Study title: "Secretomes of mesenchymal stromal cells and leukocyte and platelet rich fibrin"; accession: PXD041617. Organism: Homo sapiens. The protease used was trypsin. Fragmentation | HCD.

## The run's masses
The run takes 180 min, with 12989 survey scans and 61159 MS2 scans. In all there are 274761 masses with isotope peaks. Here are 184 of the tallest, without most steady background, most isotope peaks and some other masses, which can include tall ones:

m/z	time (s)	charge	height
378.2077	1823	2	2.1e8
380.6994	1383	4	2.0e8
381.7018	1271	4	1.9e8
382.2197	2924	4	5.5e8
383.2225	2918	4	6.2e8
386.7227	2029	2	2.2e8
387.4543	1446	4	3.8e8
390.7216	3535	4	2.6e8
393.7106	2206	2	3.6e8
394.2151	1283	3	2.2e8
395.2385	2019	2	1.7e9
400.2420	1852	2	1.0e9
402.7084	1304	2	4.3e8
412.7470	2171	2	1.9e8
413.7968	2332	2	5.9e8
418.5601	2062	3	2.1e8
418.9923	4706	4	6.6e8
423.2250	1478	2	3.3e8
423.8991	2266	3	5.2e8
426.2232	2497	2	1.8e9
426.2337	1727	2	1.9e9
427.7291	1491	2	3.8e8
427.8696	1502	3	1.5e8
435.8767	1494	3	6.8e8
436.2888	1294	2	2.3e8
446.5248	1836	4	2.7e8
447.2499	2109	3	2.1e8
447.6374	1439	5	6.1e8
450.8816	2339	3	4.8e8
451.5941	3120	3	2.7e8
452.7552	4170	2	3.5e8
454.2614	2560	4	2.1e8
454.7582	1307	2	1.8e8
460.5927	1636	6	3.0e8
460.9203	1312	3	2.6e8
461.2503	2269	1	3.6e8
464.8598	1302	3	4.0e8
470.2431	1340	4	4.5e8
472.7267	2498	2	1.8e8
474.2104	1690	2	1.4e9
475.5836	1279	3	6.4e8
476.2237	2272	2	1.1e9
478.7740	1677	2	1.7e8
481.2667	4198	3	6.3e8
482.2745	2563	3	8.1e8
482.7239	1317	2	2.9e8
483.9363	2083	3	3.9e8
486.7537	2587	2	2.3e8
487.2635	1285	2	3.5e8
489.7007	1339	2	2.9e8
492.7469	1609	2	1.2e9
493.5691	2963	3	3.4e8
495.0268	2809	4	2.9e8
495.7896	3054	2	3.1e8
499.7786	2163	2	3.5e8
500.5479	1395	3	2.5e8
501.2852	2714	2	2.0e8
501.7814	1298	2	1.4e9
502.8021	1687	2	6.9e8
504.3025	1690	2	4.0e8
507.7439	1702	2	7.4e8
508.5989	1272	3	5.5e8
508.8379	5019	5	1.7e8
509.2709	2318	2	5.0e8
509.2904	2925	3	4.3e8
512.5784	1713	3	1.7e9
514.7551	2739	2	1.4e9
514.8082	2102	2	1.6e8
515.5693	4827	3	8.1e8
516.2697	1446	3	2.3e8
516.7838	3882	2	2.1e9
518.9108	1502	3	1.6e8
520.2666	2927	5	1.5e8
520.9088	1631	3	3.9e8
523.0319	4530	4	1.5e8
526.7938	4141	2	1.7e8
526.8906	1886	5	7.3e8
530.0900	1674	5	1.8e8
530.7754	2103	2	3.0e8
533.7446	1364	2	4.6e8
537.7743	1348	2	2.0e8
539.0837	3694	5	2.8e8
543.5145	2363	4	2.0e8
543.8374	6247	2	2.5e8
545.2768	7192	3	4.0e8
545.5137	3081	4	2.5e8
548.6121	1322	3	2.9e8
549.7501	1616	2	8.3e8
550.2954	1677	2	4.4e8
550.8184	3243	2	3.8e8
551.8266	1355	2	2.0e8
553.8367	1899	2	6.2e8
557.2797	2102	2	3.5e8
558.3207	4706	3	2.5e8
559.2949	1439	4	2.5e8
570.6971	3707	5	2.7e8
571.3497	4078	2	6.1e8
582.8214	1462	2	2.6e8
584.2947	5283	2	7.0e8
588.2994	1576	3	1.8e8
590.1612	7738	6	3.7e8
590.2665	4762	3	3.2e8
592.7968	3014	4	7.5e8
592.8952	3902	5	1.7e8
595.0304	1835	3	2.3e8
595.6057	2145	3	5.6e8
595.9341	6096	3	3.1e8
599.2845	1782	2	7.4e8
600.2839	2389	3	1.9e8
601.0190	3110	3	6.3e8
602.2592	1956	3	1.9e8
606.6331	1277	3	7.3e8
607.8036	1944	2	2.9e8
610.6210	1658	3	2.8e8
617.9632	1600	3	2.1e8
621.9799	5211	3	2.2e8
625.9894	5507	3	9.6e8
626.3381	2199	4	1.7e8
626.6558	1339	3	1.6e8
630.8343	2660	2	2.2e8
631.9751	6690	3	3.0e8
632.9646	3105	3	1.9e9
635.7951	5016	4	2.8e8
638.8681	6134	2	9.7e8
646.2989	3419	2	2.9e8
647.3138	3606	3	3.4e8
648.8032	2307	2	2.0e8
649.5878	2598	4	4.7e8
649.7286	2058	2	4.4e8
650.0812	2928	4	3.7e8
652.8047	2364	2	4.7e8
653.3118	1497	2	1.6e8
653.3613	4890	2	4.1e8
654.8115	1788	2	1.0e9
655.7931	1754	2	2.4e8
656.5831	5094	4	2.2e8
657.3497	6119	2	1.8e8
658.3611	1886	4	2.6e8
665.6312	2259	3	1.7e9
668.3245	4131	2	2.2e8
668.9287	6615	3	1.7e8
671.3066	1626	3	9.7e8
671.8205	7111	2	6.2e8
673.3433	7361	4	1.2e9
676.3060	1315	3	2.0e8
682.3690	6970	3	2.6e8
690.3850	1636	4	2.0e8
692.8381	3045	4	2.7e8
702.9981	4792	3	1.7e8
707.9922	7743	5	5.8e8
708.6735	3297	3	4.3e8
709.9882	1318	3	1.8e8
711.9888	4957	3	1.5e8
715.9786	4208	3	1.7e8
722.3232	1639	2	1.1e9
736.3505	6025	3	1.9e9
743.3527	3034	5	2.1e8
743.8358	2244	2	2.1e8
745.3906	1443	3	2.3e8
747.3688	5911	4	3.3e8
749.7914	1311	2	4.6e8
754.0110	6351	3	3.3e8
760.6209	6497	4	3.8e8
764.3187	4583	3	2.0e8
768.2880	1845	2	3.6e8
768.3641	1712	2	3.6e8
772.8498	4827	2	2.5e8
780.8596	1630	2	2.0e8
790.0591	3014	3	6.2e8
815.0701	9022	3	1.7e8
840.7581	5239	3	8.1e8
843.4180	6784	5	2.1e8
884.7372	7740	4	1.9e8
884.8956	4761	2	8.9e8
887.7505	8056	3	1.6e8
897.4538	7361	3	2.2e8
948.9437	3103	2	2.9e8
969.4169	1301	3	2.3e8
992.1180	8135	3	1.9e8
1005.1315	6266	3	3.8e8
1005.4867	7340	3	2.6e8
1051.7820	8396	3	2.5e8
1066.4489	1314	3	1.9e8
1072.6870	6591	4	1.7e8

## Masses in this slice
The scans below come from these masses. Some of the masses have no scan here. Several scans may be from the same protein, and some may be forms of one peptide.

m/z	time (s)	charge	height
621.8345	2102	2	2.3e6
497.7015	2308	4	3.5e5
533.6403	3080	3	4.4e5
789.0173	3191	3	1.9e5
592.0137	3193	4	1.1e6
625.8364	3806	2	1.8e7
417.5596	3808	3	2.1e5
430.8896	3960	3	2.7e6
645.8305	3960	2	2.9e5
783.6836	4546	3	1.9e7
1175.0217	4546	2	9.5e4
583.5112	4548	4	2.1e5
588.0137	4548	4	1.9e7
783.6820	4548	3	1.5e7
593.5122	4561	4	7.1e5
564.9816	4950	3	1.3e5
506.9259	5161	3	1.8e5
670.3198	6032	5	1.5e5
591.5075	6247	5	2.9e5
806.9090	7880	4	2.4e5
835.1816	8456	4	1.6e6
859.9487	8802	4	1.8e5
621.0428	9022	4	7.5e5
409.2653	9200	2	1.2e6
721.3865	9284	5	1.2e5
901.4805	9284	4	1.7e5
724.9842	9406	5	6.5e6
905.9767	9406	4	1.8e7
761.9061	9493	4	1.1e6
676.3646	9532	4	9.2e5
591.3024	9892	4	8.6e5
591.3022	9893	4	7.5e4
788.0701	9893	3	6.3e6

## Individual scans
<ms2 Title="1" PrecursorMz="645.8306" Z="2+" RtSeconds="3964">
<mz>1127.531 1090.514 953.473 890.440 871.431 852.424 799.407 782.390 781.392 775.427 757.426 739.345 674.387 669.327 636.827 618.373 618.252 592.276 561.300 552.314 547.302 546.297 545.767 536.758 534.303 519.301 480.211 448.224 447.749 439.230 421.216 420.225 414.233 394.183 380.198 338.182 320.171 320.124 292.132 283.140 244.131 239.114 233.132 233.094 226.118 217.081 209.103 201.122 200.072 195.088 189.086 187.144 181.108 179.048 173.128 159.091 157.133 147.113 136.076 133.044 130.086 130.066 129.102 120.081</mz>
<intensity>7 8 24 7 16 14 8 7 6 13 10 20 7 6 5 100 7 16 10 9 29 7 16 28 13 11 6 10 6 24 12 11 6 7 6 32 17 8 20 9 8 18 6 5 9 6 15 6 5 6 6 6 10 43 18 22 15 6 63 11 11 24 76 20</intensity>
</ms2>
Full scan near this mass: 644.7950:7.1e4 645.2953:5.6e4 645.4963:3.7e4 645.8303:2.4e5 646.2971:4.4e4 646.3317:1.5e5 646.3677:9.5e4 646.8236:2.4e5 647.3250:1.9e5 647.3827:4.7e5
Assignments: 179.048 is y1 +C(cam), 292.132 is y2 +L, 420.225 is y3 +K, 592.276 is y5 +GD, 739.345 is y6 +F, 852.424 is y7 +L, 953.473 is y8 +T, 545.767 is y9++ +H, 201.122 is b2 +SL, 338.182 is b3 +H, 439.230 is b4 +T, 552.314 is b5 +L, 871.431 is b8 +FGD, 536.758 is y9-H2O++, 320.171 is b3-H2O, 421.216 is b4-H2O, 534.303 is b5-H2O, 173.128 is a2, 636.827 is prec-H2O++, 320.124 is int(FGD), 414.233 is int(GDKL), 120.081 is F immonium, 133.044 is C(cam) immonium
Candidates, best first:
1. SLHTLFGDKLC(cam)	99%

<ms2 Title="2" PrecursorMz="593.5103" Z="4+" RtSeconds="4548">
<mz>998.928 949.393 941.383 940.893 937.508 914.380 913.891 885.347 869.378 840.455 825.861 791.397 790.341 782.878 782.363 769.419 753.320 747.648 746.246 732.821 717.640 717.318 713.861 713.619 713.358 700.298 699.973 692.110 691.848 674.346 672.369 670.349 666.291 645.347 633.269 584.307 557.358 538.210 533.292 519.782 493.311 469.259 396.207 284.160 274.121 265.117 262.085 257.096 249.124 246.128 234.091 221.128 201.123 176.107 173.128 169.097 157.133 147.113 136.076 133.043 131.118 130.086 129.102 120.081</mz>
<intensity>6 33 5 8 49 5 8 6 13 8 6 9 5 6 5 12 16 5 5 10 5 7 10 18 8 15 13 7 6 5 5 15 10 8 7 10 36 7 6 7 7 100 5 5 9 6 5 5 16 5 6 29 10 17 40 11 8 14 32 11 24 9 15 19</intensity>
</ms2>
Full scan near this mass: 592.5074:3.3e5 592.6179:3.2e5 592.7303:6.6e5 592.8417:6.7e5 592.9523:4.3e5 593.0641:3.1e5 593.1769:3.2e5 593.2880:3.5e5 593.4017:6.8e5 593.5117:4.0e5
Assignments: 147.113 is y1 +K, 538.210 is y4 +C(cam)C(cam)A, 746.246 is y6 +AD(na), 913.891 is y15++, 949.393 is y16++ +A, 633.269 is y16+++, 998.928 is y17++ +V, 666.291 is y17+++, 699.973 is y18+++ +T, 753.320 is y19+++ +C(cam), 274.121 is b2 +LC(cam), 129.102 is y1-H2O, 130.086 is y1-NH3, 201.123 is y2-NH3, 940.893 is y16-NH3++, 674.346 is b12-H2O++, 246.128 is a2, 133.043 is C(cam) immonium, 136.076 is Y immonium
Candidates, best first:
1. LC(cam)TVATLRETYGEMADC(cam)C(cam)AK plus a sodium ion in place of a proton (+21.982 Da), site not determined	40%

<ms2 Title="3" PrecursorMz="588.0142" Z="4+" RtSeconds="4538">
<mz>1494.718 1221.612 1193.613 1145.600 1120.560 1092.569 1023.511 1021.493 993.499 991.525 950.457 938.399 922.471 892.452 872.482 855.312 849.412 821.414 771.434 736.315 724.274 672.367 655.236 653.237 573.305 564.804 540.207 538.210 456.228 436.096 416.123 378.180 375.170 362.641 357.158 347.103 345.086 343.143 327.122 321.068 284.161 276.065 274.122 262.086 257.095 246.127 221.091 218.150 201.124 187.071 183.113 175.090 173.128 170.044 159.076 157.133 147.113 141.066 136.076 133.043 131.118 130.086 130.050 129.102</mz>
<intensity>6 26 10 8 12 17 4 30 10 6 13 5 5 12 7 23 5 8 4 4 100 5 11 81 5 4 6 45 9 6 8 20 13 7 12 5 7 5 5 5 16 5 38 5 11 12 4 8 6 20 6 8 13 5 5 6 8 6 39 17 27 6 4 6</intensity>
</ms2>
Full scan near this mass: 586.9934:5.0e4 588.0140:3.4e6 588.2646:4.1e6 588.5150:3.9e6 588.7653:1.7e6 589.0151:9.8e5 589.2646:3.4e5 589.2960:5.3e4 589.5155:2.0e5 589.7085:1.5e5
Assignments: 147.113 is y1 +K, 218.150 is y2 +A, 378.180 is y3 +C(cam), 538.210 is y4 +C(cam), 653.237 is y5 +D, 327.122 is y5++, 724.274 is y6 +A, 362.641 is y6++, 855.312 is y7 +M, 938.399 is y16++, 274.122 is b2 +LC(cam), 375.170 is b3 +T, 1145.600 is b10, 573.305 is b10++, 1494.718 is b13 +YGE, 129.102 is y1-H2O, 130.086 is y1-NH3, 201.124 is y2-NH3, 357.158 is b3-H2O, 456.228 is b4-H2O, 246.127 is a2, 159.076 is int(GE-CO), 187.071 is int(GE), 221.091 is int(YG), 262.086 is int(C(cam)T), 276.065 is int(DC(cam)), 321.068 is int(C(cam)C(cam)), 347.103 is int(ADC(cam)), 436.096 is int(DC(cam)C(cam)), 133.043 is C(cam) immonium, 136.076 is Y immonium
Candidates, best first:
1. LC(cam)TVATLRETYGEMADC(cam)C(cam)AK	99%

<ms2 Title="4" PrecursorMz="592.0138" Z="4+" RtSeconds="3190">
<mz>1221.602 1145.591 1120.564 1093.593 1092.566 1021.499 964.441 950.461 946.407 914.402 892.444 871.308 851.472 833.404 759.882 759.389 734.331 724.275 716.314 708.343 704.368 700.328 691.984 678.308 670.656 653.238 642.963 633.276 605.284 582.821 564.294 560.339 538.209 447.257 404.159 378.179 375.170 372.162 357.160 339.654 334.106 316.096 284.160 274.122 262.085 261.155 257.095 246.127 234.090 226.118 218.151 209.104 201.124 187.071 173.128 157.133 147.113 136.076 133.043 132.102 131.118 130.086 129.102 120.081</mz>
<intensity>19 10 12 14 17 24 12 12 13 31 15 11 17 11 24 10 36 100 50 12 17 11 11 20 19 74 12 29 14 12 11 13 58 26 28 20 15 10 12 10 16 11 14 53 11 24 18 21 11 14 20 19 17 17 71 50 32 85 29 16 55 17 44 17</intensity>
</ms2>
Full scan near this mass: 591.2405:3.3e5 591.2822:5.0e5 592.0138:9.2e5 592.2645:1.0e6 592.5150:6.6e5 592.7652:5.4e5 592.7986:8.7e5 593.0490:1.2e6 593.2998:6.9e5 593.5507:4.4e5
Against scan 3, this peptide measures about 16.00 Da heavier. Shared peaks include scan 3's b3, b10, y1, y2, y3, y4, y5 and y6. Shifted by that mass, divided by the ion's charge: scan 3's y7 to 871.308, y16++ to 946.407.
Assignments: 147.113 is y1 +K, 218.151 is y2 +A, 378.179 is y3 +C(cam), 538.209 is y4 +C(cam), 653.238 is y5 +D, 724.275 is y6 +A, 871.308 is y7 +M(ox), 946.407 is y16++, 274.122 is b2 +LC(cam), 375.170 is b3 +T, 1145.591 is b10, 129.102 is y1-H2O, 130.086 is y1-NH3, 201.124 is y2-NH3, 914.402 is y16-CH4SO++, 357.160 is b3-H2O, 564.294 is b10-H2O++, 246.127 is a2, 316.096 is int(GEM(ox)-H2O), 334.106 is int(GEM(ox)), 133.043 is C(cam) immonium, 136.076 is Y immonium
Candidates, best first:
1. LC(cam)TVATLRETYGEM(ox)ADC(cam)C(cam)AK	99%
Apparently also in the isolation window: AHYGGFTVQNEANKYQISVNK, charge 4, m/z 592.80; its peaks: 209.104 is b2, 261.155 is y2, 447.257 is y4, 560.339 is y5, 633.276 is b6, 1093.593 is y9

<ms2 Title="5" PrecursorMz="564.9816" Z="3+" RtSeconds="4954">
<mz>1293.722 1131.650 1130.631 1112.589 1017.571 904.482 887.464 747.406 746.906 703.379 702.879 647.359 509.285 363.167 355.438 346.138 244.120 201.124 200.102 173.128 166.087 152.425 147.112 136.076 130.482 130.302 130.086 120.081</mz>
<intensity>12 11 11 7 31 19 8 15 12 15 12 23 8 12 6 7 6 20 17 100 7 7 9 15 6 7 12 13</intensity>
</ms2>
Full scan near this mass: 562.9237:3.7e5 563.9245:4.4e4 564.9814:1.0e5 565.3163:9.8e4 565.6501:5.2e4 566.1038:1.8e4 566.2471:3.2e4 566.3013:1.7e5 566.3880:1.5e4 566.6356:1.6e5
Assignments: 147.112 is y1 +K, 904.482 is y8, 1017.571 is y9 +I, 509.285 is y9++, 1293.722 is y11 +YL, 647.359 is y11++, 746.906 is y13++ +AQ, 201.124 is b2 +SL, 1130.631 is b10, 130.086 is y1-NH3, 887.464 is y8-NH3, 702.879 is y12-NH3++, 173.128 is a2, 200.102 is int(AQ), 363.167 is int(AQY), 136.076 is Y immonium, 703.379 is y12-NH3++ isotope, 747.406 is y13++ isotope
Candidates, best first:
1. SLAQYLINARLSSEK	90%

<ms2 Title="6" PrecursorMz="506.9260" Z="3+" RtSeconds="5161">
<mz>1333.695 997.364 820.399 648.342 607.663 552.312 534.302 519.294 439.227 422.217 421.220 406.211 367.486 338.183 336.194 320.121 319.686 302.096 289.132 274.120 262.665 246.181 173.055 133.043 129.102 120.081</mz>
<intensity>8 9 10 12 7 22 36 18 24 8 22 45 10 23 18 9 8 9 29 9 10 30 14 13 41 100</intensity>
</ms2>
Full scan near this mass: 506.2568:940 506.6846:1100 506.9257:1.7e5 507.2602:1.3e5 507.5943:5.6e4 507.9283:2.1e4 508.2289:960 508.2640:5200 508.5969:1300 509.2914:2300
Assignments: 246.181 is y2 +KV, 406.211 is y3 +C(cam), 519.294 is y4 +L, 648.342 is y5 +E, 820.399 is y7 +GD, 338.183 is b3 +SLH, 439.227 is b4 +T, 552.312 is b5 +L, 421.220 is b4-H2O, 534.302 is b5-H2O, 173.055 is int(GD), 274.120 is int(LC(cam)), 289.132 is int(C(cam)K), 302.096 is int(GDE), 120.081 is F immonium, 133.043 is C(cam) immonium
Candidates, best first:
1. SLHTLFGDELC(cam)KV	99%

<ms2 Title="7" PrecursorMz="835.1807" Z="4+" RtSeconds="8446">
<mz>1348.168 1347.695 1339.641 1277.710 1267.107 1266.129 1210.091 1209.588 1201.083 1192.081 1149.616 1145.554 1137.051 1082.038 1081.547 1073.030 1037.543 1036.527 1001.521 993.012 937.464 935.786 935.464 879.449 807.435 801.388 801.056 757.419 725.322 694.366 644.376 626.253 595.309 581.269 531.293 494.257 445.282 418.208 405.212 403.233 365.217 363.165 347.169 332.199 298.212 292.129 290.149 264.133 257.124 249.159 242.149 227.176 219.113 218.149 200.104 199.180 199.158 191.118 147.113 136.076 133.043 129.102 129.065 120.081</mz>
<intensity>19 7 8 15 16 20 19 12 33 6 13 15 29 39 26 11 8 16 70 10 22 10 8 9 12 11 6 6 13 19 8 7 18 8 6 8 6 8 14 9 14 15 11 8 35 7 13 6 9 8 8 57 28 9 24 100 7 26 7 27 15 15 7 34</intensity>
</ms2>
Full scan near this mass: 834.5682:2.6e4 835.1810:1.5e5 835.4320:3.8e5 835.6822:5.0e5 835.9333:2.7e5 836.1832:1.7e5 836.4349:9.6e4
Assignments: 147.113 is y1 +K, 218.149 is y2 +A, 365.217 is y3 +F, 494.257 is y4 +E, 595.309 is y5 +T, 694.366 is y6 +V, 937.464 is y8 +NE, 1036.527 is y9 +V, 1149.616 is y10 +L, 1277.710 is y11 +K, 757.419 is y13++ +HV, 879.449 is y15++ +ED, 1001.521 is y17++ +PF, 1081.547 is y18++ +C(cam), 1145.554 is y19++ +Q, 1209.588 is y20++ +Q, 1266.129 is y21++ +L, 227.176 is b2 +LI, 298.212 is b3 +A, 445.282 is b4 +F, 644.376 is b6 +AQ, 807.435 is b7 +Y, 129.102 is y1-H2O, 993.012 is y17-NH3++, 1073.030 is y18-NH3++, 1137.051 is y19-NH3++, 1201.083 is y20-NH3++, 199.180 is a2, 191.118 is int(AF-CO), 200.104 is int(AQ), 219.113 is int(AF), 242.149 is int(LQ), 257.124 is int(QQ), 264.133 is int(QY-CO), 290.149 is int(AFA), 292.129 is int(QY), 332.199 is int(IAF), 347.169 is int(FAQ), 363.165 is int(AQY), 403.233 is int(IAFA), 405.212 is int(QYL), 418.208 is int(AFAQ), 626.253 is int(PFEDH), 725.322 is int(PFEDHV), 120.081 is F immonium, 133.043 is C(cam) immonium, 136.076 is Y immonium, 1210.091 is y20++ isotope
Candidates, best first:
1. LIAFAQYLQQC(cam)PFEDHVKLVNEVTEFAK	99%

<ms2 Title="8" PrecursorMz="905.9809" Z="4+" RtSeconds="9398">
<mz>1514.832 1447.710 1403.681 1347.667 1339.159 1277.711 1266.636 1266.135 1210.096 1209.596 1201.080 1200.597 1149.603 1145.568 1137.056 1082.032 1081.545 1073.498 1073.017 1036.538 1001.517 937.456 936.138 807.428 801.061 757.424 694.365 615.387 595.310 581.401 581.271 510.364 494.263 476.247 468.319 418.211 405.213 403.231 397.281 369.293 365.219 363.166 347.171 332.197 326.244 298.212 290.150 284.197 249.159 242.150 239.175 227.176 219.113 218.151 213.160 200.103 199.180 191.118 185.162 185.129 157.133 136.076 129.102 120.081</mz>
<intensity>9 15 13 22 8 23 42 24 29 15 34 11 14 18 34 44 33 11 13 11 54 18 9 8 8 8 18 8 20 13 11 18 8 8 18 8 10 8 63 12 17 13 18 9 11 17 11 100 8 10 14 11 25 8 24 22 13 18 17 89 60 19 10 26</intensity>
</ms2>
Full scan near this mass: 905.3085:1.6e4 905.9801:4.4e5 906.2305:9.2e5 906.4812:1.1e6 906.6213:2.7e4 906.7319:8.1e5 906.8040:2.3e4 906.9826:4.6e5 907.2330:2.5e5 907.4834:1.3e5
Relative to scan 7, this peptide measures about 283.20 Da heavier. Shared peaks include that scan's y10, y11, y13++, y17++, y18++, y19++, y20++ and y21++. Moved by the same mass: scan 7's b2 to 510.364 (b5 here), b3 to 581.401 (b6 here).
Assignments: 218.151 is y2 +AK, 365.219 is y3 +F, 494.263 is y4 +E, 595.310 is y5 +T, 937.456 is y8 +NEV, 1036.538 is y9 +V, 1149.603 is y10 +L, 1277.711 is y11 +K, 757.424 is y13++ +HV, 1001.517 is y17++, 1081.545 is y18++ +C(cam), 1145.568 is y19++ +Q, 1209.596 is y20++ +Q, 1266.135 is y21++ +L, 1347.667 is y22++ +Y, 185.129 is b2 +AL, 284.197 is b3 +V, 397.281 is b4 +L, 510.364 is b5 +I, 581.401 is b6 +A, 129.102 is y1-H2O, 476.247 is y4-H2O, 1073.017 is y18-NH3++, 1137.056 is y19-NH3++, 1200.597 is y20-H2O++, 1201.080 is y20-NH3++, 1339.159 is y22-NH3++, 157.133 is a2, 191.118 is int(AF-CO), 199.180 is int(LI-CO), 200.103 is int(AQ), 213.160 is int(LV), 219.113 is int(AF), 227.176 is int(LI), 242.150 is int(LQ), 290.150 is int(AFA), 298.212 is int(LIA), 326.244 is int(LVL), 332.197 is int(IAF), 347.171 is int(FAQ), 363.166 is int(AQY), 403.231 is int(IAFA), 405.213 is int(QYL), 418.211 is int(AFAQ), 120.081 is F immonium, 136.076 is Y immonium, 1210.096 is y20++ isotope, 1266.636 is y21++ isotope
Candidates, best first:
1. ALVLIAFAQYLQQC(cam)PFEDHVKLVNEVTEFAK	99%

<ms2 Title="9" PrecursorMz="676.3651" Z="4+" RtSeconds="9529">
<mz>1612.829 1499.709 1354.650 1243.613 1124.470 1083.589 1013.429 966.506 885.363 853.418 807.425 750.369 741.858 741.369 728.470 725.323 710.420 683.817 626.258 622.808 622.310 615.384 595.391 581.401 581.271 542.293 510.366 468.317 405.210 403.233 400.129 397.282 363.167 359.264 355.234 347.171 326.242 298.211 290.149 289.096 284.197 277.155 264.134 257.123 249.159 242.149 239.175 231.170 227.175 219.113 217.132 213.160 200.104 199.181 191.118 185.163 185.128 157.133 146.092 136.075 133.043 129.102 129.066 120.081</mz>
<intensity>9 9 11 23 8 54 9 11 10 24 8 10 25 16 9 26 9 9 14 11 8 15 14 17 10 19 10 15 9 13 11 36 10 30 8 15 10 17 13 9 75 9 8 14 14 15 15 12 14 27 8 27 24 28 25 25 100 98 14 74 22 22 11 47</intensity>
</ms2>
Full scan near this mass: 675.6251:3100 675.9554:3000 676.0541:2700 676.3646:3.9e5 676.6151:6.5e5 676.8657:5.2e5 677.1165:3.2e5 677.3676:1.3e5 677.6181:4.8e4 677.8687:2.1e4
Relative to scan 8, this peptide measures about 918.46 Da lighter. Shared peaks include that scan's b2, b3, b4, b5 and b6. Moved by the same mass, divided by the ion's charge: scan 8's y17++ to 542.293 (y9++ here), y18++ to 622.310 (y10++ here), y20++ to 750.369 (y12++ here).
Assignments: 231.170 is y2 +LV, 359.264 is y3 +K, 595.391 is y5 +HV, 710.420 is y6 +D, 1083.589 is y9 +PFE, 542.293 is y9++, 1243.613 is y10 +C(cam), 622.310 is y10++, 750.369 is y12++ +QQ, 1612.829 is y13 +L, 185.128 is b2 +AL, 284.197 is b3 +V, 397.282 is b4 +L, 510.366 is b5 +I, 581.401 is b6 +A, 728.470 is b7 +F, 213.160 is y2-H2O, 1354.650 is y11-NH3, 741.369 is y12-H2O++, 741.858 is y12-NH3++, 157.133 is a2, 191.118 is int(AF-CO), 199.181 is int(LI-CO), 200.104 is int(AQ), 219.113 is int(AF), 227.175 is int(LI), 242.149 is int(LQ), 249.159 is int(YL-CO), 257.123 is int(QQ), 277.155 is int(YL), 289.096 is int(QC(cam)), 290.149 is int(AFA), 298.211 is int(LIA), 326.242 is int(LVL), 347.171 is int(FAQ), 363.167 is int(AQY), 403.233 is int(IAFA), 405.210 is int(QYL), 626.258 is int(PFEDH), 725.323 is int(PFEDHV), 120.081 is F immonium, 133.043 is C(cam) immonium, 136.075 is Y immonium, 622.808 is y10++ isotope
Candidates, best first:
1. ALVLIAFAQYLQQC(cam)PFEDHVKLV	99%

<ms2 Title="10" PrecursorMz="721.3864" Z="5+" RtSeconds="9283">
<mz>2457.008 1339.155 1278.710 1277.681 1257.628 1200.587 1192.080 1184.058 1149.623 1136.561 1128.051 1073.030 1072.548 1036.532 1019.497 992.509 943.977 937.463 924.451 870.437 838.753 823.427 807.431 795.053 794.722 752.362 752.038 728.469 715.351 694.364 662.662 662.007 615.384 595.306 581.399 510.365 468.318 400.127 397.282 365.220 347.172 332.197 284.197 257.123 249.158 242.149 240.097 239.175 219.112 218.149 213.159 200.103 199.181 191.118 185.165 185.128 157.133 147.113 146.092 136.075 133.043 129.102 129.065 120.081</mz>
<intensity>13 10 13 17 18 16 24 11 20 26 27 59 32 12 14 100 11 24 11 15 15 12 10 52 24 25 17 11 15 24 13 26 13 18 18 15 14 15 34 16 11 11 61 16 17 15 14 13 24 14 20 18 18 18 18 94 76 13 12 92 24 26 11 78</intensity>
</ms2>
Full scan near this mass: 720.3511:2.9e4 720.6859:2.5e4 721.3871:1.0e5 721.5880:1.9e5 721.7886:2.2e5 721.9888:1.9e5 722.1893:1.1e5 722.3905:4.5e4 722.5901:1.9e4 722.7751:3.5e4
Against scan 8, this peptide measures about 18.00 Da lighter. Shared peaks include scan 8's b5, b6, y2, y3, y5, y8, y9 and y10. Moved by the same mass, divided by the ion's charge: that scan's y17++ to 992.509, y18++ to 1072.548, y19++ to 1136.561, y20++ to 1200.587.
Assignments: 147.113 is y1 +K, 218.149 is y2 +A, 365.220 is y3 +F, 595.306 is y5 +TE, 694.364 is y6 +V, 823.427 is y7 +E, 937.463 is y8 +N, 1036.532 is y9 +V, 1149.623 is y10 +L, 870.437 is y15++, 943.977 is y16++ +F, 992.509 is y17++ +P, 662.007 is y17+++, 1072.548 is y18++ +C(cam), 715.351 is y18+++, 1136.561 is y19++ +Q, 1200.587 is y20++ +Q, 185.128 is b2 +AL, 284.197 is b3 +V, 397.282 is b4 +L, 510.365 is b5 +I, 581.399 is b6 +A, 728.469 is b7 +F, 129.102 is y1-H2O, 1019.497 is y9-NH3, 1128.051 is y19-NH3++, 1192.080 is y20-NH3++, 157.133 is a2, 185.165 is int(LV-CO), 191.118 is int(AF-CO), 200.103 is int(AQ), 213.159 is int(LV), 219.112 is int(AF), 242.149 is int(LQ), 257.123 is int(QQ), 332.197 is int(IAF), 347.172 is int(FAQ), 120.081 is F immonium, 133.043 is C(cam) immonium, 136.075 is Y immonium
Candidates, best first:
1. ALVLIAFAQYLQQC(cam)PFED(-h2o)HVKLVNEVTEFAK	55%
2. ALVLIAFAQYLQQC(cam)PFE(-h2o)DHVKLVNEVTEFAK	30%
Positional isomers that this scan does not fully resolve.

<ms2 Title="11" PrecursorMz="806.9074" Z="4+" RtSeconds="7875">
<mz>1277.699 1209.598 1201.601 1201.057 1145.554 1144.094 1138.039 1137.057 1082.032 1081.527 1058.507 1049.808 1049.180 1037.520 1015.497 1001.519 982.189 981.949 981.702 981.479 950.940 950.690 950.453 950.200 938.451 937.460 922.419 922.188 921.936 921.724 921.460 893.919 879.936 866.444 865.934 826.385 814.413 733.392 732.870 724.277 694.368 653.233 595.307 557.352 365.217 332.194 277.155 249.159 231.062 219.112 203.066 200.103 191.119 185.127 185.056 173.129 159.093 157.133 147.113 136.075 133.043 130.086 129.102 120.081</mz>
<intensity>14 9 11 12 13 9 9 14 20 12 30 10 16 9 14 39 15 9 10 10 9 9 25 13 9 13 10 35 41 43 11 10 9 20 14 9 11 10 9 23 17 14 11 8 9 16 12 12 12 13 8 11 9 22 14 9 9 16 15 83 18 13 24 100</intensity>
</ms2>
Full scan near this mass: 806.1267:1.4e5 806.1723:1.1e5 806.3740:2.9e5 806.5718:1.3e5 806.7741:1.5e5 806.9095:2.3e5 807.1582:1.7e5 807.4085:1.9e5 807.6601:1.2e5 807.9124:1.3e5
Against scan 7, this peptide measures about 113.09 Da lighter. The peaks in common include that scan's y3, y5, y8, y11, y17++, y18++, y19++ and y20++. Shifted by that mass: scan 7's b4 to 332.194 (b3 here).
Assignments: 147.113 is y1 +K, 365.217 is y3 +FA, 595.307 is y5 +TE, 937.460 is y8 +NEV, 1277.699 is y11 +KLV, 1001.519 is y17++, 1081.527 is y18++ +C(cam), 1145.554 is y19++ +Q, 1209.598 is y20++ +Q, 185.127 is b2 +IA, 332.194 is b3 +F, 694.368 is b6 +AQY, 1201.601 is b20++, 129.102 is y1-H2O, 130.086 is y1-NH3, 1137.057 is y19-NH3++, 1201.057 is y20-NH3++, 157.133 is a2, 191.119 is int(AF-CO), 200.103 is int(AQ), 219.112 is int(AF), 249.159 is int(YL-CO), 277.155 is int(YL), 120.081 is F immonium, 133.043 is C(cam) immonium, 136.075 is Y immonium, 1082.032 is y18++ isotope
Candidates, best first:
1. IAFAQYLQQC(cam)PFEDHVKLVNEVTEFAK	99%

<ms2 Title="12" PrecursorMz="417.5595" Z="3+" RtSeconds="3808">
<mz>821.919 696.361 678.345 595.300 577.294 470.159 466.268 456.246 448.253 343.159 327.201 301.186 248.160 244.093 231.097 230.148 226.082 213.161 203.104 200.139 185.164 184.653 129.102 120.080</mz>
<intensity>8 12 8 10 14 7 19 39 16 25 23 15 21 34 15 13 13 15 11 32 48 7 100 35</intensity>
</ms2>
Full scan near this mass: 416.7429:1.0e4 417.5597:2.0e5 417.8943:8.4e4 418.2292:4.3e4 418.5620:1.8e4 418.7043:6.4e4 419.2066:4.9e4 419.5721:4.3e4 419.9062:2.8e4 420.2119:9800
Assignments: 248.160 is y2 +KT, 466.268 is y4 +FA, 595.300 is y5 +E, 696.361 is y6 +T, 213.161 is b2 +LV, 327.201 is b3 +N, 456.246 is b4 +E, 230.148 is y2-H2O, 301.186 is y3-H2O, 448.253 is y4-H2O, 577.294 is y5-H2O, 678.345 is y6-H2O, 185.164 is a2, 200.139 is int(AK), 203.104 is int(TE-CO), 226.082 is int(NE-H2O), 231.097 is int(TE), 244.093 is int(NE), 343.159 is int(VNE), 120.080 is F immonium
Candidates, best first:
1. LVNEVTEFAKT	99%

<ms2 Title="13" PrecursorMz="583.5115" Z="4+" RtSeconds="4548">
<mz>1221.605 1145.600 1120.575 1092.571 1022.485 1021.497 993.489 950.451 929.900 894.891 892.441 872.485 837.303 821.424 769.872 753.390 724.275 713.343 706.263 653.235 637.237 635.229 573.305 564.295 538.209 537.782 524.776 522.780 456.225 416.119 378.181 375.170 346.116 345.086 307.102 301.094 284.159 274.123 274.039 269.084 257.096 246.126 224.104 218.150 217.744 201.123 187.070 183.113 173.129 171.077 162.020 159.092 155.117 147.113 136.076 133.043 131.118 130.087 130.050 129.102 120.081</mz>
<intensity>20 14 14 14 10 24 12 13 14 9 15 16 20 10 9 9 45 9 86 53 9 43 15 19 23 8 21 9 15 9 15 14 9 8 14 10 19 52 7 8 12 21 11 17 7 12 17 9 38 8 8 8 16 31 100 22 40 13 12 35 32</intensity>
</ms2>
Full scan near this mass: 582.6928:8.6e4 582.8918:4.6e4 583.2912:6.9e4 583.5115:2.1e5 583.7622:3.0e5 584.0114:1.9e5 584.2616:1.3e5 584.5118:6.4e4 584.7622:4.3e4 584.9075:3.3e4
Assignments: no ion series assigned
Candidates, best first: unknown

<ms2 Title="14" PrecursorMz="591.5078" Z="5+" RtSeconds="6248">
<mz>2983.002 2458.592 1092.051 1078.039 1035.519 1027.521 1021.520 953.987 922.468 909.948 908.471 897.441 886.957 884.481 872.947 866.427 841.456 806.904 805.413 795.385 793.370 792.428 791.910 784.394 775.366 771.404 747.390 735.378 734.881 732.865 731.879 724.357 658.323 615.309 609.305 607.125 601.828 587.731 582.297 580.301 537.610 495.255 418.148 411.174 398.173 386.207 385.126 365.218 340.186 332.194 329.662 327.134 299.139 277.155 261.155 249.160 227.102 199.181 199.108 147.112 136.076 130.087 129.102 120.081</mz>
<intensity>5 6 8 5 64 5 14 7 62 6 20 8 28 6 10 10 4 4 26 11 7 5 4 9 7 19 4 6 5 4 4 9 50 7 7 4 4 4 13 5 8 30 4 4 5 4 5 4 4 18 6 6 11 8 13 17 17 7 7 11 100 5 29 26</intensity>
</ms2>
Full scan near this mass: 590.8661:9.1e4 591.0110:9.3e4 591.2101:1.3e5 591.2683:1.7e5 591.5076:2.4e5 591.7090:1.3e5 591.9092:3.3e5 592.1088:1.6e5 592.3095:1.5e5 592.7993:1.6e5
Assignments: 147.112 is y1 +K, 261.155 is y2 +N, 332.194 is y3 +A, 495.255 is y4 +Y, 658.323 is y5 +Y, 329.662 is y5++, 771.404 is y6 +L, 386.207 is y6++, 884.481 is y7 +L, 277.155 is b2 +YL, 601.828 is b9++, 731.879 is b11++ +PY, 805.413 is b12++ +F, 886.957 is b13++ +Y, 922.468 is b14++ +A, 615.309 is b14+++, 1035.519 is b16++ +PE, 1092.051 is b17++ +L, 129.102 is y1-H2O, 130.087 is y1-NH3, 582.297 is y10-H2O++, 735.378 is b6-H2O, 249.160 is a2, 199.108 is int(PE-CO), 227.102 is int(PE), 299.139 is int(YY-CO), 327.134 is int(YY), 340.186 is int(PEL), 398.173 is int(YYA), 120.081 is F immonium, 136.076 is Y immonium
Candidates, best first:
1. YLYEIARRHPYFYAPELLYYANK	99%

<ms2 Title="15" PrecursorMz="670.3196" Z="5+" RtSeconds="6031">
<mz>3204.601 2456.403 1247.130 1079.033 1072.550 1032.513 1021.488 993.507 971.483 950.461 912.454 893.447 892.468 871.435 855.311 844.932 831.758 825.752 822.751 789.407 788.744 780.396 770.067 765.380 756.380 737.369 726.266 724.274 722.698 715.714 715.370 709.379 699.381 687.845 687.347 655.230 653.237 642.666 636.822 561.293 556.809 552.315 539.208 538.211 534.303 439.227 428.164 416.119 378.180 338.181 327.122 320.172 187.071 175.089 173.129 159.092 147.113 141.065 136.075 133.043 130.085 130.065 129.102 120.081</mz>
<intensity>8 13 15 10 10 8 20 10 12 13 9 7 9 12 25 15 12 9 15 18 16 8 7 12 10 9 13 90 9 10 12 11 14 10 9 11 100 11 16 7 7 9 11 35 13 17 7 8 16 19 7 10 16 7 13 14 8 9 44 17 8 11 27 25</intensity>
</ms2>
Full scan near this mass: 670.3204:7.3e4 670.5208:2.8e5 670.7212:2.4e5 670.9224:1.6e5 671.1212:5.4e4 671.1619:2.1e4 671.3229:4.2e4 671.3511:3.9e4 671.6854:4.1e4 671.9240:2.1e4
Relative to scan 3, this peptide measures about 998.53 Da heavier. Shared peaks include that scan's y1, y3, y4, y5, y5++, y6 and y7. Shifted by that mass, divided by the ion's charge: that scan's b10++ to 1072.550 (b19++ here).
Assignments: 147.113 is y1 +K, 378.180 is y3 +C(cam)A, 538.211 is y4 +C(cam), 653.237 is y5 +D, 327.122 is y5++, 724.274 is y6 +A, 855.311 is y7 +M, 428.164 is y7++, 338.181 is b3 +SLH, 439.227 is b4 +T, 552.315 is b5 +L, 699.381 is b6 +F, 871.435 is b8 +GD, 556.809 is b10++ +KL, 636.822 is b11++ +C(cam), 687.347 is b12++ +T, 1072.550 is b19++, 715.370 is b19+++, 788.744 is b21+++ +YG, 1247.130 is b22++ +E, 831.758 is b22+++, 129.102 is y1-H2O, 130.085 is y1-NH3, 320.172 is b3-H2O, 534.303 is b5-H2O, 173.129 is a2, 187.071 is int(GE), 120.081 is F immonium, 133.043 is C(cam) immonium, 136.075 is Y immonium, 687.845 is b12++ isotope
Candidates, best first:
1. SLHTLFGDKLC(cam)TVATLRETYGEMADC(cam)C(cam)AK	99%

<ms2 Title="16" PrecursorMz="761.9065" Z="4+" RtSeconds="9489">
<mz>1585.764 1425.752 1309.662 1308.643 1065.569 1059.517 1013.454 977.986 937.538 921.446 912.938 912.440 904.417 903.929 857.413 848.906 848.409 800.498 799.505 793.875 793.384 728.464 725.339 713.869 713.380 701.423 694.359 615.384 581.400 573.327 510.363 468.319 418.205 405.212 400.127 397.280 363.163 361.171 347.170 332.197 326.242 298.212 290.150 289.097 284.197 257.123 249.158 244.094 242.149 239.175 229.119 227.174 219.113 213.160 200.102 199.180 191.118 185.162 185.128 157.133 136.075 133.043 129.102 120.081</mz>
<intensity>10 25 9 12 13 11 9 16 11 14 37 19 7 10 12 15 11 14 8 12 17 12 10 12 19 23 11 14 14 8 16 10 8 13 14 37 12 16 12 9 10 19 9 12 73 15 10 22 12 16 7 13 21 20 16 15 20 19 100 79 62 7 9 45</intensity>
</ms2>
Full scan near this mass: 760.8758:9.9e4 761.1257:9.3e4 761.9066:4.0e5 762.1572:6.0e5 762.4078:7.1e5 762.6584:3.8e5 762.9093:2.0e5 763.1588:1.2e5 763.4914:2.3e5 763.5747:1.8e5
Compared with scan 9, this peptide measures about 342.17 Da heavier. Recurring here: scan 9's b2, b3, b4, b5, b6 and b7. Shifted by that mass, divided by the ion's charge: scan 9's y2 to 573.327 (y5 here), y3 to 701.423 (y6 here), y5 to 937.538 (y8 here), y10 to 1585.764 (y13 here), y10++ to 793.384 (y13++ here).
Assignments: 361.171 is y3 +NEV, 573.327 is y5 +LV, 701.423 is y6 +K, 937.538 is y8 +HV, 1585.764 is y13, 793.384 is y13++, 857.413 is y14++ +Q, 921.446 is y15++ +Q, 977.986 is y16++ +L, 1059.517 is y17++ +Y, 185.128 is b2 +AL, 284.197 is b3 +V, 397.280 is b4 +L, 510.363 is b5 +I, 581.400 is b6 +A, 728.464 is b7 +F, 799.505 is b8 +A, 229.119 is y2-H2O, 848.409 is y14-H2O++, 848.906 is y14-NH3++, 912.440 is y15-H2O++, 912.938 is y15-NH3++, 157.133 is a2, 191.118 is int(AF-CO), 199.180 is int(LI-CO), 200.102 is int(AQ), 213.160 is int(LV), 219.113 is int(AF), 227.174 is int(LI), 242.149 is int(LQ), 244.094 is int(NE), 257.123 is int(QQ), 289.097 is int(QC(cam)), 290.150 is int(AFA), 298.212 is int(LIA), 326.242 is int(LVL), 332.197 is int(IAF), 347.170 is int(FAQ), 363.163 is int(AQY), 405.212 is int(QYL), 418.205 is int(AFAQ), 120.081 is F immonium, 133.043 is C(cam) immonium, 136.075 is Y immonium
Candidates, best first:
1. ALVLIAFAQYLQQC(cam)PFEDHVKLVNEV	99%

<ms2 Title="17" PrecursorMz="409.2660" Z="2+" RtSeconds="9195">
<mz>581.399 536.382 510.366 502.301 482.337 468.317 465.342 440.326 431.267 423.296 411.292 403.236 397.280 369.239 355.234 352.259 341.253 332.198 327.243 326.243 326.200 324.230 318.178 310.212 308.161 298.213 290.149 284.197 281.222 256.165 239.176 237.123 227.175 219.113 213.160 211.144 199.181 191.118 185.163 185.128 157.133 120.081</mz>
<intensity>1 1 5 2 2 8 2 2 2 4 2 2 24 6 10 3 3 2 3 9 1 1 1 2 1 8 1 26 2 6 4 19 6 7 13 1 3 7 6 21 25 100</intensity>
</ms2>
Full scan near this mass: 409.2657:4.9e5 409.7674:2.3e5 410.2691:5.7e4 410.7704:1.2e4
Relative to scan 9, this peptide measures about 1884.91 Da lighter. Recurring here: scan 9's b2, b3, b4, b5 and b6.
Assignments: 237.123 is y2 +FA, 308.161 is y3 +A, 185.128 is b2 +AL, 284.197 is b3 +V, 397.280 is b4 +L, 510.366 is b5 +I, 581.399 is b6 +A, 219.113 is y2-H2O, 290.149 is y3-H2O, 403.236 is y4-H2O, 157.133 is a2, 185.163 is int(LV-CO), 199.181 is int(LI-CO), 213.160 is int(LV), 227.175 is int(LI), 298.213 is int(LIA), 326.243 is int(LVL), 332.198 is int(IAF), 120.081 is F immonium
Candidates, best first:
1. ALVLIAFA	90%

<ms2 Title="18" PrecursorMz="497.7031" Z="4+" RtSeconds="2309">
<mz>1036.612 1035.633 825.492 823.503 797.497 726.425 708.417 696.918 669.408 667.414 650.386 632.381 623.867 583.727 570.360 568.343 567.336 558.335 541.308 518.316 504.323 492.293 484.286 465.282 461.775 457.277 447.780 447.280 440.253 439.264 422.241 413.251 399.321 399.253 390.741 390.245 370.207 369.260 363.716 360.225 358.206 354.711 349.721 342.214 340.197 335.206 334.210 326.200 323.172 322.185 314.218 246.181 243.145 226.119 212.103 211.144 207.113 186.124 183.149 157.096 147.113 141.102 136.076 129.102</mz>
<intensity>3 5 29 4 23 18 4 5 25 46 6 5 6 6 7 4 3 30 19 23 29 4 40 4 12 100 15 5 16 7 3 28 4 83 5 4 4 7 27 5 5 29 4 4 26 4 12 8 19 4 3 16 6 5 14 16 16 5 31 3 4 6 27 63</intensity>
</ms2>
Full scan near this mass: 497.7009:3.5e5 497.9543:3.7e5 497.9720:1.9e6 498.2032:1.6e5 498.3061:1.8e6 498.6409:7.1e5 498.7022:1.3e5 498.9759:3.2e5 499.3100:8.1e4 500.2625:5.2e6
Assignments: no ion series assigned
Candidates, best first: no reliable match

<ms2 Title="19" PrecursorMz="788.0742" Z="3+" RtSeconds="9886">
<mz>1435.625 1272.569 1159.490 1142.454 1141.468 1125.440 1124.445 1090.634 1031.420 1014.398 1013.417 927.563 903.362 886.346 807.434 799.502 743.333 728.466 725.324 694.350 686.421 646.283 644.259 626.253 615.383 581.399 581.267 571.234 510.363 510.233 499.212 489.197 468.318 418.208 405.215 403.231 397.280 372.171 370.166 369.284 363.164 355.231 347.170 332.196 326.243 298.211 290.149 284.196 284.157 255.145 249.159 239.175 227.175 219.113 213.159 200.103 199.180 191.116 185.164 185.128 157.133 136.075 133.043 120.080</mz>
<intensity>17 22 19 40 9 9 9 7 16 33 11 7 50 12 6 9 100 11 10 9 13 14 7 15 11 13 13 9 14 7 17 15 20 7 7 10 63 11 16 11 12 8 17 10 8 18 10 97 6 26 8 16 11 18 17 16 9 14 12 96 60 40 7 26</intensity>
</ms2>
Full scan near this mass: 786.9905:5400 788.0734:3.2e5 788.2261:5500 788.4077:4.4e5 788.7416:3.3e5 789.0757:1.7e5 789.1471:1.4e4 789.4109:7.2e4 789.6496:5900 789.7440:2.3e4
Relative to scan 9, this peptide measures about 340.23 Da lighter. Recurring here: scan 9's b2, b3, b4, b5, b6 and b7. Moved by the same mass, divided by the ion's charge: scan 9's y9++ to 372.171 (y6++ here), y10 to 903.362 (y7 here).
Assignments: 255.145 is y2 +HV, 370.166 is y3 +D, 499.212 is y4 +E, 646.283 is y5 +F, 743.333 is y6 +P, 372.171 is y6++, 903.362 is y7 +C(cam), 1031.420 is y8 +Q, 1159.490 is y9 +Q, 1272.569 is y10 +L, 1435.625 is y11 +Y, 185.128 is b2 +AL, 284.196 is b3 +V, 397.280 is b4 +L, 510.363 is b5 +I, 581.399 is b6 +A, 728.466 is b7 +F, 799.502 is b8 +A, 927.563 is b9 +Q, 1090.634 is b10 +Y, 725.324 is y6-H2O, 363.164 is y6-H2O++, 1013.417 is y8-H2O, 1014.398 is y8-NH3, 1141.468 is y9-H2O, 1142.454 is y9-NH3, 571.234 is y9-H2O++, 157.133 is a2, 369.284 is a4, 185.164 is int(LV-CO), 191.116 is int(AF-CO), 199.180 is int(LI-CO), 200.103 is int(AQ), 213.159 is int(LV), 219.113 is int(AF), 227.175 is int(LI), 290.149 is int(AFA), 298.211 is int(LIA), 326.243 is int(LVL), 332.196 is int(IAF), 347.170 is int(FAQ), 403.231 is int(IAFA), 405.215 is int(QYL), 418.208 is int(AFAQ), 489.197 is int(PFED), 510.233 is int(FAQY), 626.253 is int(PFEDH), 120.080 is F immonium, 133.043 is C(cam) immonium, 136.075 is Y immonium
Candidates, best first:
1. ALVLIAFAQYLQQC(cam)PFEDHV	90%

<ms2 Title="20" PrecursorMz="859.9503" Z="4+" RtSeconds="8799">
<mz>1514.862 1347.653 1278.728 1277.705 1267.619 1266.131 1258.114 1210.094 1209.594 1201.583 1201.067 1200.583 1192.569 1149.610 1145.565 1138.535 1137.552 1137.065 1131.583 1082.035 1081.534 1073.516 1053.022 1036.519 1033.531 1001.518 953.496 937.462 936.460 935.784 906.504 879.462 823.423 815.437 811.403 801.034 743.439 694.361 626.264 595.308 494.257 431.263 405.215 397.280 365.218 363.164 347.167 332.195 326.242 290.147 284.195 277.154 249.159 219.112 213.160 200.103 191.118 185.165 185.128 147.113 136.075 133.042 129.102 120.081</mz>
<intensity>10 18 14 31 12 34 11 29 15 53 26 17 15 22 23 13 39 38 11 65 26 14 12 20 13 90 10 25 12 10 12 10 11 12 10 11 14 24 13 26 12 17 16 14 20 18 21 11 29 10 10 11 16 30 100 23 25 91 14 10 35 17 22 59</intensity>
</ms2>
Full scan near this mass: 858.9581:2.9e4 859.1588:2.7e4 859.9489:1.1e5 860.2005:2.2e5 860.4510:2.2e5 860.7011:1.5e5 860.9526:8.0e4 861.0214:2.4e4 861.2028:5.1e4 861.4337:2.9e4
Relative to scan 7, this peptide measures about 99.08 Da heavier. The peaks in common include scan 7's y10, y11, y15++, y17++, y18++, y19++, y20++ and y21++. Moved by the same mass: scan 7's b3 to 397.280 (b4 here), b6 to 743.439 (b7 here), b7 to 906.504 (b8 here).
Assignments: 147.113 is y1 +K, 365.218 is y3 +FA, 494.257 is y4 +E, 595.308 is y5 +T, 823.423 is y7 +EV, 937.462 is y8 +N, 1036.519 is y9 +V, 1149.610 is y10 +L, 1277.705 is y11 +K, 879.462 is y15++, 1001.518 is y17++ +PF, 1081.534 is y18++ +C(cam), 1145.565 is y19++ +Q, 1209.594 is y20++ +Q, 1266.131 is y21++ +L, 1347.653 is y22++ +Y, 213.160 is b2 +VL, 326.242 is b3 +I, 397.280 is b4 +A, 743.439 is b7 +FAQ, 906.504 is b8 +Y, 129.102 is y1-H2O, 1131.583 is y10-H2O, 1137.065 is y19-NH3++, 1200.583 is y20-H2O++, 1201.067 is y20-NH3++, 185.165 is a2, 185.128 is int(IA), 191.118 is int(AF-CO), 200.103 is int(AQ), 219.112 is int(AF), 249.159 is int(YL-CO), 277.154 is int(YL), 290.147 is int(AFA), 332.195 is int(IAF), 363.164 is int(AQY), 405.215 is int(QYL), 120.081 is F immonium, 133.042 is C(cam) immonium, 136.075 is Y immonium, 1082.035 is y18++ isotope, 1210.094 is y20++ isotope
Candidates, best first:
1. VLIAFAQYLQQC(cam)PFEDHVKLVNEVTEFAK	99%

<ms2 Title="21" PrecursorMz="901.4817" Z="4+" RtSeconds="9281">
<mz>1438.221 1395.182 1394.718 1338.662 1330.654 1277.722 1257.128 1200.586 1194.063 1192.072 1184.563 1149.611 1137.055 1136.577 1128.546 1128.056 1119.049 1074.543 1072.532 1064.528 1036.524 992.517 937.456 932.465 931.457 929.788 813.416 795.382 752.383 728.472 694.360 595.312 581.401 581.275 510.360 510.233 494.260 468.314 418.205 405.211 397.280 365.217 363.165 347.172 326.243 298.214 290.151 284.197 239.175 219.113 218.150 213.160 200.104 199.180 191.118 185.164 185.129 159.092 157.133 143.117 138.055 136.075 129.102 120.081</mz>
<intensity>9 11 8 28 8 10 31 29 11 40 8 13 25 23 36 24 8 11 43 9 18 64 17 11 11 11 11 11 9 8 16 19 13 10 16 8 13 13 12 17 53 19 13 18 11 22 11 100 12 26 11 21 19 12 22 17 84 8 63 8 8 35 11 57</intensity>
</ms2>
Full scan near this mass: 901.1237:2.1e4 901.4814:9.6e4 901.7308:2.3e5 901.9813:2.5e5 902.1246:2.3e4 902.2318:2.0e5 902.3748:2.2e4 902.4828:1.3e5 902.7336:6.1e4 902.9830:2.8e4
Compared with scan 8, this peptide measures about 18.00 Da lighter. Recurring here: that scan's y2, y3, y4, y5, y8, y9, y10 and y11. Shifted by that mass, divided by the ion's charge: that scan's y17++ to 992.517, y18++ to 1072.532, y19++ to 1136.577, y20++ to 1200.586, y21++ to 1257.128.
Assignments: 218.150 is y2 +AK, 365.217 is y3 +F, 494.260 is y4 +E, 595.312 is y5 +T, 937.456 is y8 +NEV, 1036.524 is y9 +V, 1149.611 is y10 +L, 1277.722 is y11 +K, 992.517 is y17++, 1072.532 is y18++ +C(cam), 1136.577 is y19++ +Q, 1200.586 is y20++ +Q, 1257.128 is y21++ +L, 1338.662 is y22++ +Y, 1438.221 is y24++ +AQ, 185.129 is b2 +AL, 284.197 is b3 +V, 397.280 is b4 +L, 510.360 is b5 +I, 581.401 is b6 +A, 728.472 is b7 +F, 129.102 is y1-H2O, 1128.056 is y19-NH3++, 1192.072 is y20-NH3++, 157.133 is a2, 185.164 is int(LV-CO), 191.118 is int(AF-CO), 200.104 is int(AQ), 213.160 is int(LV), 219.113 is int(AF), 290.151 is int(AFA), 298.214 is int(LIA), 326.243 is int(LVL), 347.172 is int(FAQ), 363.165 is int(AQY), 405.211 is int(QYL), 510.233 is int(FAQY), 120.081 is F immonium, 136.075 is Y immonium
Candidates, best first:
1. ALVLIAFAQYLQQC(cam)PFED(-h2o)HVKLVNEVTEFAK	55%
2. ALVLIAFAQYLQQC(cam)PFE(-h2o)DHVKLVNEVTEFAK	30%
Positional isomers that this scan does not fully resolve.

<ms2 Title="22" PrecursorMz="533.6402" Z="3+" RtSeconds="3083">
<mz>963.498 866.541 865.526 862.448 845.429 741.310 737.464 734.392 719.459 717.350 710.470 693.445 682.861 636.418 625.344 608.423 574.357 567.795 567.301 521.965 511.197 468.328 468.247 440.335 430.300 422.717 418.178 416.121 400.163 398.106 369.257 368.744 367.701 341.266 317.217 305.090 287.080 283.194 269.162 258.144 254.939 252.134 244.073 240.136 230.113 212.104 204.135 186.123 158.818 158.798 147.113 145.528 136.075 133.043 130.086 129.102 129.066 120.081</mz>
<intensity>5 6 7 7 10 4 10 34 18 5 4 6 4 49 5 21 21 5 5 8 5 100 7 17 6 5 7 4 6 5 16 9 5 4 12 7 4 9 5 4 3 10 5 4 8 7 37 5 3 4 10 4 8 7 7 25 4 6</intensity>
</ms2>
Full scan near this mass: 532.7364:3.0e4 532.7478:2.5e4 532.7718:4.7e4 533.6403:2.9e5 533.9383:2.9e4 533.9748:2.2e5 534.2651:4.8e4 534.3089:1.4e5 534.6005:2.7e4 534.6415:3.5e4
Assignments: 147.113 is y1 +K, 204.135 is y2 +G, 317.217 is y3 +I, 430.300 is y4 +L, 574.357 is y6 +GS, 734.392 is y7 +C(cam), 367.701 is y7++, 862.448 is y8 +Q, 963.498 is y9 +T, 369.257 is b3 +RLV, 468.328 is b4 +V, 283.194 is b5++ +P, 636.418 is b6 +A, 737.464 is b7 +T, 865.526 is b8 +Q, 129.102 is y1-H2O, 130.086 is y1-NH3, 186.123 is y2-H2O, 717.350 is y7-NH3, 845.429 is y8-NH3, 422.717 is y8-H2O++, 719.459 is b7-H2O, 341.266 is a3, 440.335 is a4, 608.423 is a6, 212.104 is int(TQ-H2O), 230.113 is int(TQ), 240.136 is int(GSL-H2O), 258.144 is int(GSL), 287.080 is int(C(cam)GS-H2O), 305.090 is int(C(cam)GS), 418.178 is int(C(cam)GSL), 133.043 is C(cam) immonium
Candidates, best first:
1. RLVVPATQC(cam)GSLIGK	99%

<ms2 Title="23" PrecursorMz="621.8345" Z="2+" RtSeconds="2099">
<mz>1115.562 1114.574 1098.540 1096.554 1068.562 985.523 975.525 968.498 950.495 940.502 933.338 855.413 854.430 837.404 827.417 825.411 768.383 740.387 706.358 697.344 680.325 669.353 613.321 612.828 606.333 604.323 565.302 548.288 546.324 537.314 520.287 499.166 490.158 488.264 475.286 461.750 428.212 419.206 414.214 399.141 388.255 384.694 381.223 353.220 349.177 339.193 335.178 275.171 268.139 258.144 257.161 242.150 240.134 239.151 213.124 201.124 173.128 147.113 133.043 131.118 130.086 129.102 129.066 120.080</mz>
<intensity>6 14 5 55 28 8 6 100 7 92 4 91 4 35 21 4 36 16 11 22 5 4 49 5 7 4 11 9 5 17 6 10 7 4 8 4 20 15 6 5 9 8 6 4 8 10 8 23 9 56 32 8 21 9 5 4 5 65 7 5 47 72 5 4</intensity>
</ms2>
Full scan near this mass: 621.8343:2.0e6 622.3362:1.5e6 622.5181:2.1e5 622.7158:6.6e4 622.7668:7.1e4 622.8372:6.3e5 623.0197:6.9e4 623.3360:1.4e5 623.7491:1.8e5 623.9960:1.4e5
Assignments: 147.113 is y1 +K, 275.171 is y2 +Q, 388.255 is y3 +I, 475.286 is y4 +S, 546.324 is y5 +A, 706.358 is y6 +C(cam), 975.525 is y8 +LR, 488.264 is y8++, 268.139 is b2 +(pyro)-QR, 381.223 is b3 +L, 537.314 is b4 +R, 697.344 is b5 +C(cam), 349.177 is b5++, 768.383 is b6 +A, 384.694 is b6++, 855.413 is b7 +S, 428.212 is b7++, 968.498 is b8 +I, 1096.554 is b9 +Q, 129.102 is y1-H2O, 130.086 is y1-NH3, 258.144 is y2-NH3, 520.287 is b4-NH3, 680.325 is b5-NH3, 837.404 is b7-H2O, 419.206 is b7-H2O++, 950.495 is b8-H2O, 353.220 is a3, 669.353 is a5, 740.387 is a6, 827.417 is a7, 940.502 is a8, 1068.562 is a9, 612.828 is prec-H2O++, 613.321 is prec-NH3++, 242.150 is int(IQ), 133.043 is C(cam) immonium
Candidates, best first:
1. (pyro)-QRLRC(cam)ASIQK	90%

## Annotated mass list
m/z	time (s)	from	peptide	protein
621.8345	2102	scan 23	(pyro)-QRLRC(cam)ASIQK	ALB of Bos taurus, a contaminant
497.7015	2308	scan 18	no label	-
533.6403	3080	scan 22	RLVVPATQC(cam)GSLIGK	PCBP1
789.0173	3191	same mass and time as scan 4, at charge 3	LC(cam)TVATLRETYGEM(ox)ADC(cam)C(cam)AK	ALB
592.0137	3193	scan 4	LC(cam)TVATLRETYGEM(ox)ADC(cam)C(cam)AK	ALB
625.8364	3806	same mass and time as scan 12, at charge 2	LVNEVTEFAKT	ALB
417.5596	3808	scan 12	LVNEVTEFAKT	ALB
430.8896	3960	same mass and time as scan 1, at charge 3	SLHTLFGDKLC(cam)	ALB
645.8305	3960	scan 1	SLHTLFGDKLC(cam)	ALB
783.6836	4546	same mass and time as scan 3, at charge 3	LC(cam)TVATLRETYGEMADC(cam)C(cam)AK	ALB
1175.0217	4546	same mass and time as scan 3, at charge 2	LC(cam)TVATLRETYGEMADC(cam)C(cam)AK	ALB
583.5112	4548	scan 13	no label	-
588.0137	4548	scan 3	LC(cam)TVATLRETYGEMADC(cam)C(cam)AK	ALB
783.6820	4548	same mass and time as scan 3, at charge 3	LC(cam)TVATLRETYGEMADC(cam)C(cam)AK	ALB
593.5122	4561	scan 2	LC(cam)TVATLRETYGEMADC(cam)C(cam)AK and a sodium ion in place of a proton (+21.982 Da), position not fixed by the fragments (only a guess)	ALB, if the peptide is right
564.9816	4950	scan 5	SLAQYLINARLSSEK	PCBP1
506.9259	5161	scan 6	SLHTLFGDELC(cam)KV	ALB of Bos taurus, a contaminant
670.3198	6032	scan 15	SLHTLFGDKLC(cam)TVATLRETYGEMADC(cam)C(cam)AK	ALB
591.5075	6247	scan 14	YLYEIARRHPYFYAPELLYYANK	ALB of Bos taurus, a contaminant
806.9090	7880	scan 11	IAFAQYLQQC(cam)PFEDHVKLVNEVTEFAK	ALB
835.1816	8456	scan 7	LIAFAQYLQQC(cam)PFEDHVKLVNEVTEFAK	ALB
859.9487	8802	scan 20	VLIAFAQYLQQC(cam)PFEDHVKLVNEVTEFAK	ALB
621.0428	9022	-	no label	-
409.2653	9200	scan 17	ALVLIAFA	ALB
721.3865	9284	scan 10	ALVLIAFAQYLQQC(cam)PFED(-h2o)HVKLVNEVTEFAK (site uncertain)	ALB
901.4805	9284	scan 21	ALVLIAFAQYLQQC(cam)PFED(-h2o)HVKLVNEVTEFAK (site uncertain)	ALB
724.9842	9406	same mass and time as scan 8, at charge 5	ALVLIAFAQYLQQC(cam)PFEDHVKLVNEVTEFAK	ALB
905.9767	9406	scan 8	ALVLIAFAQYLQQC(cam)PFEDHVKLVNEVTEFAK	ALB
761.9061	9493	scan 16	ALVLIAFAQYLQQC(cam)PFEDHVKLVNEV	ALB
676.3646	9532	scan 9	ALVLIAFAQYLQQC(cam)PFEDHVKLV	ALB
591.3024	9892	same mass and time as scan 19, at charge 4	ALVLIAFAQYLQQC(cam)PFEDHV	ALB
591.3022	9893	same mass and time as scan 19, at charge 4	ALVLIAFAQYLQQC(cam)PFEDHV	ALB
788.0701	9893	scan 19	ALVLIAFAQYLQQC(cam)PFEDHV	ALB

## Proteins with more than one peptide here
- Scans 1, 3, 4, 7, 8, 9, 10, 11, 12, 15, 16, 17, 19, 20 and 21: 12 peptides of Albumin (ALB, P02768). These scans cover residues 45-76 and 89-117 of its 609 residues. Scan 2 may belong here too.
- Scans 5 and 22: 2 peptides of Poly(rC)-binding protein 1 (PCBP1, Q15365). These scans cover residues 101-115 and 337-351 of its 356 residues.
- Scans 6, 14 and 23: 3 peptides of Albumin (ALB, P02769, Bos taurus), a common contaminant. These scans cover residues 89-101, 161-183 and 219-228 of its 607 residues.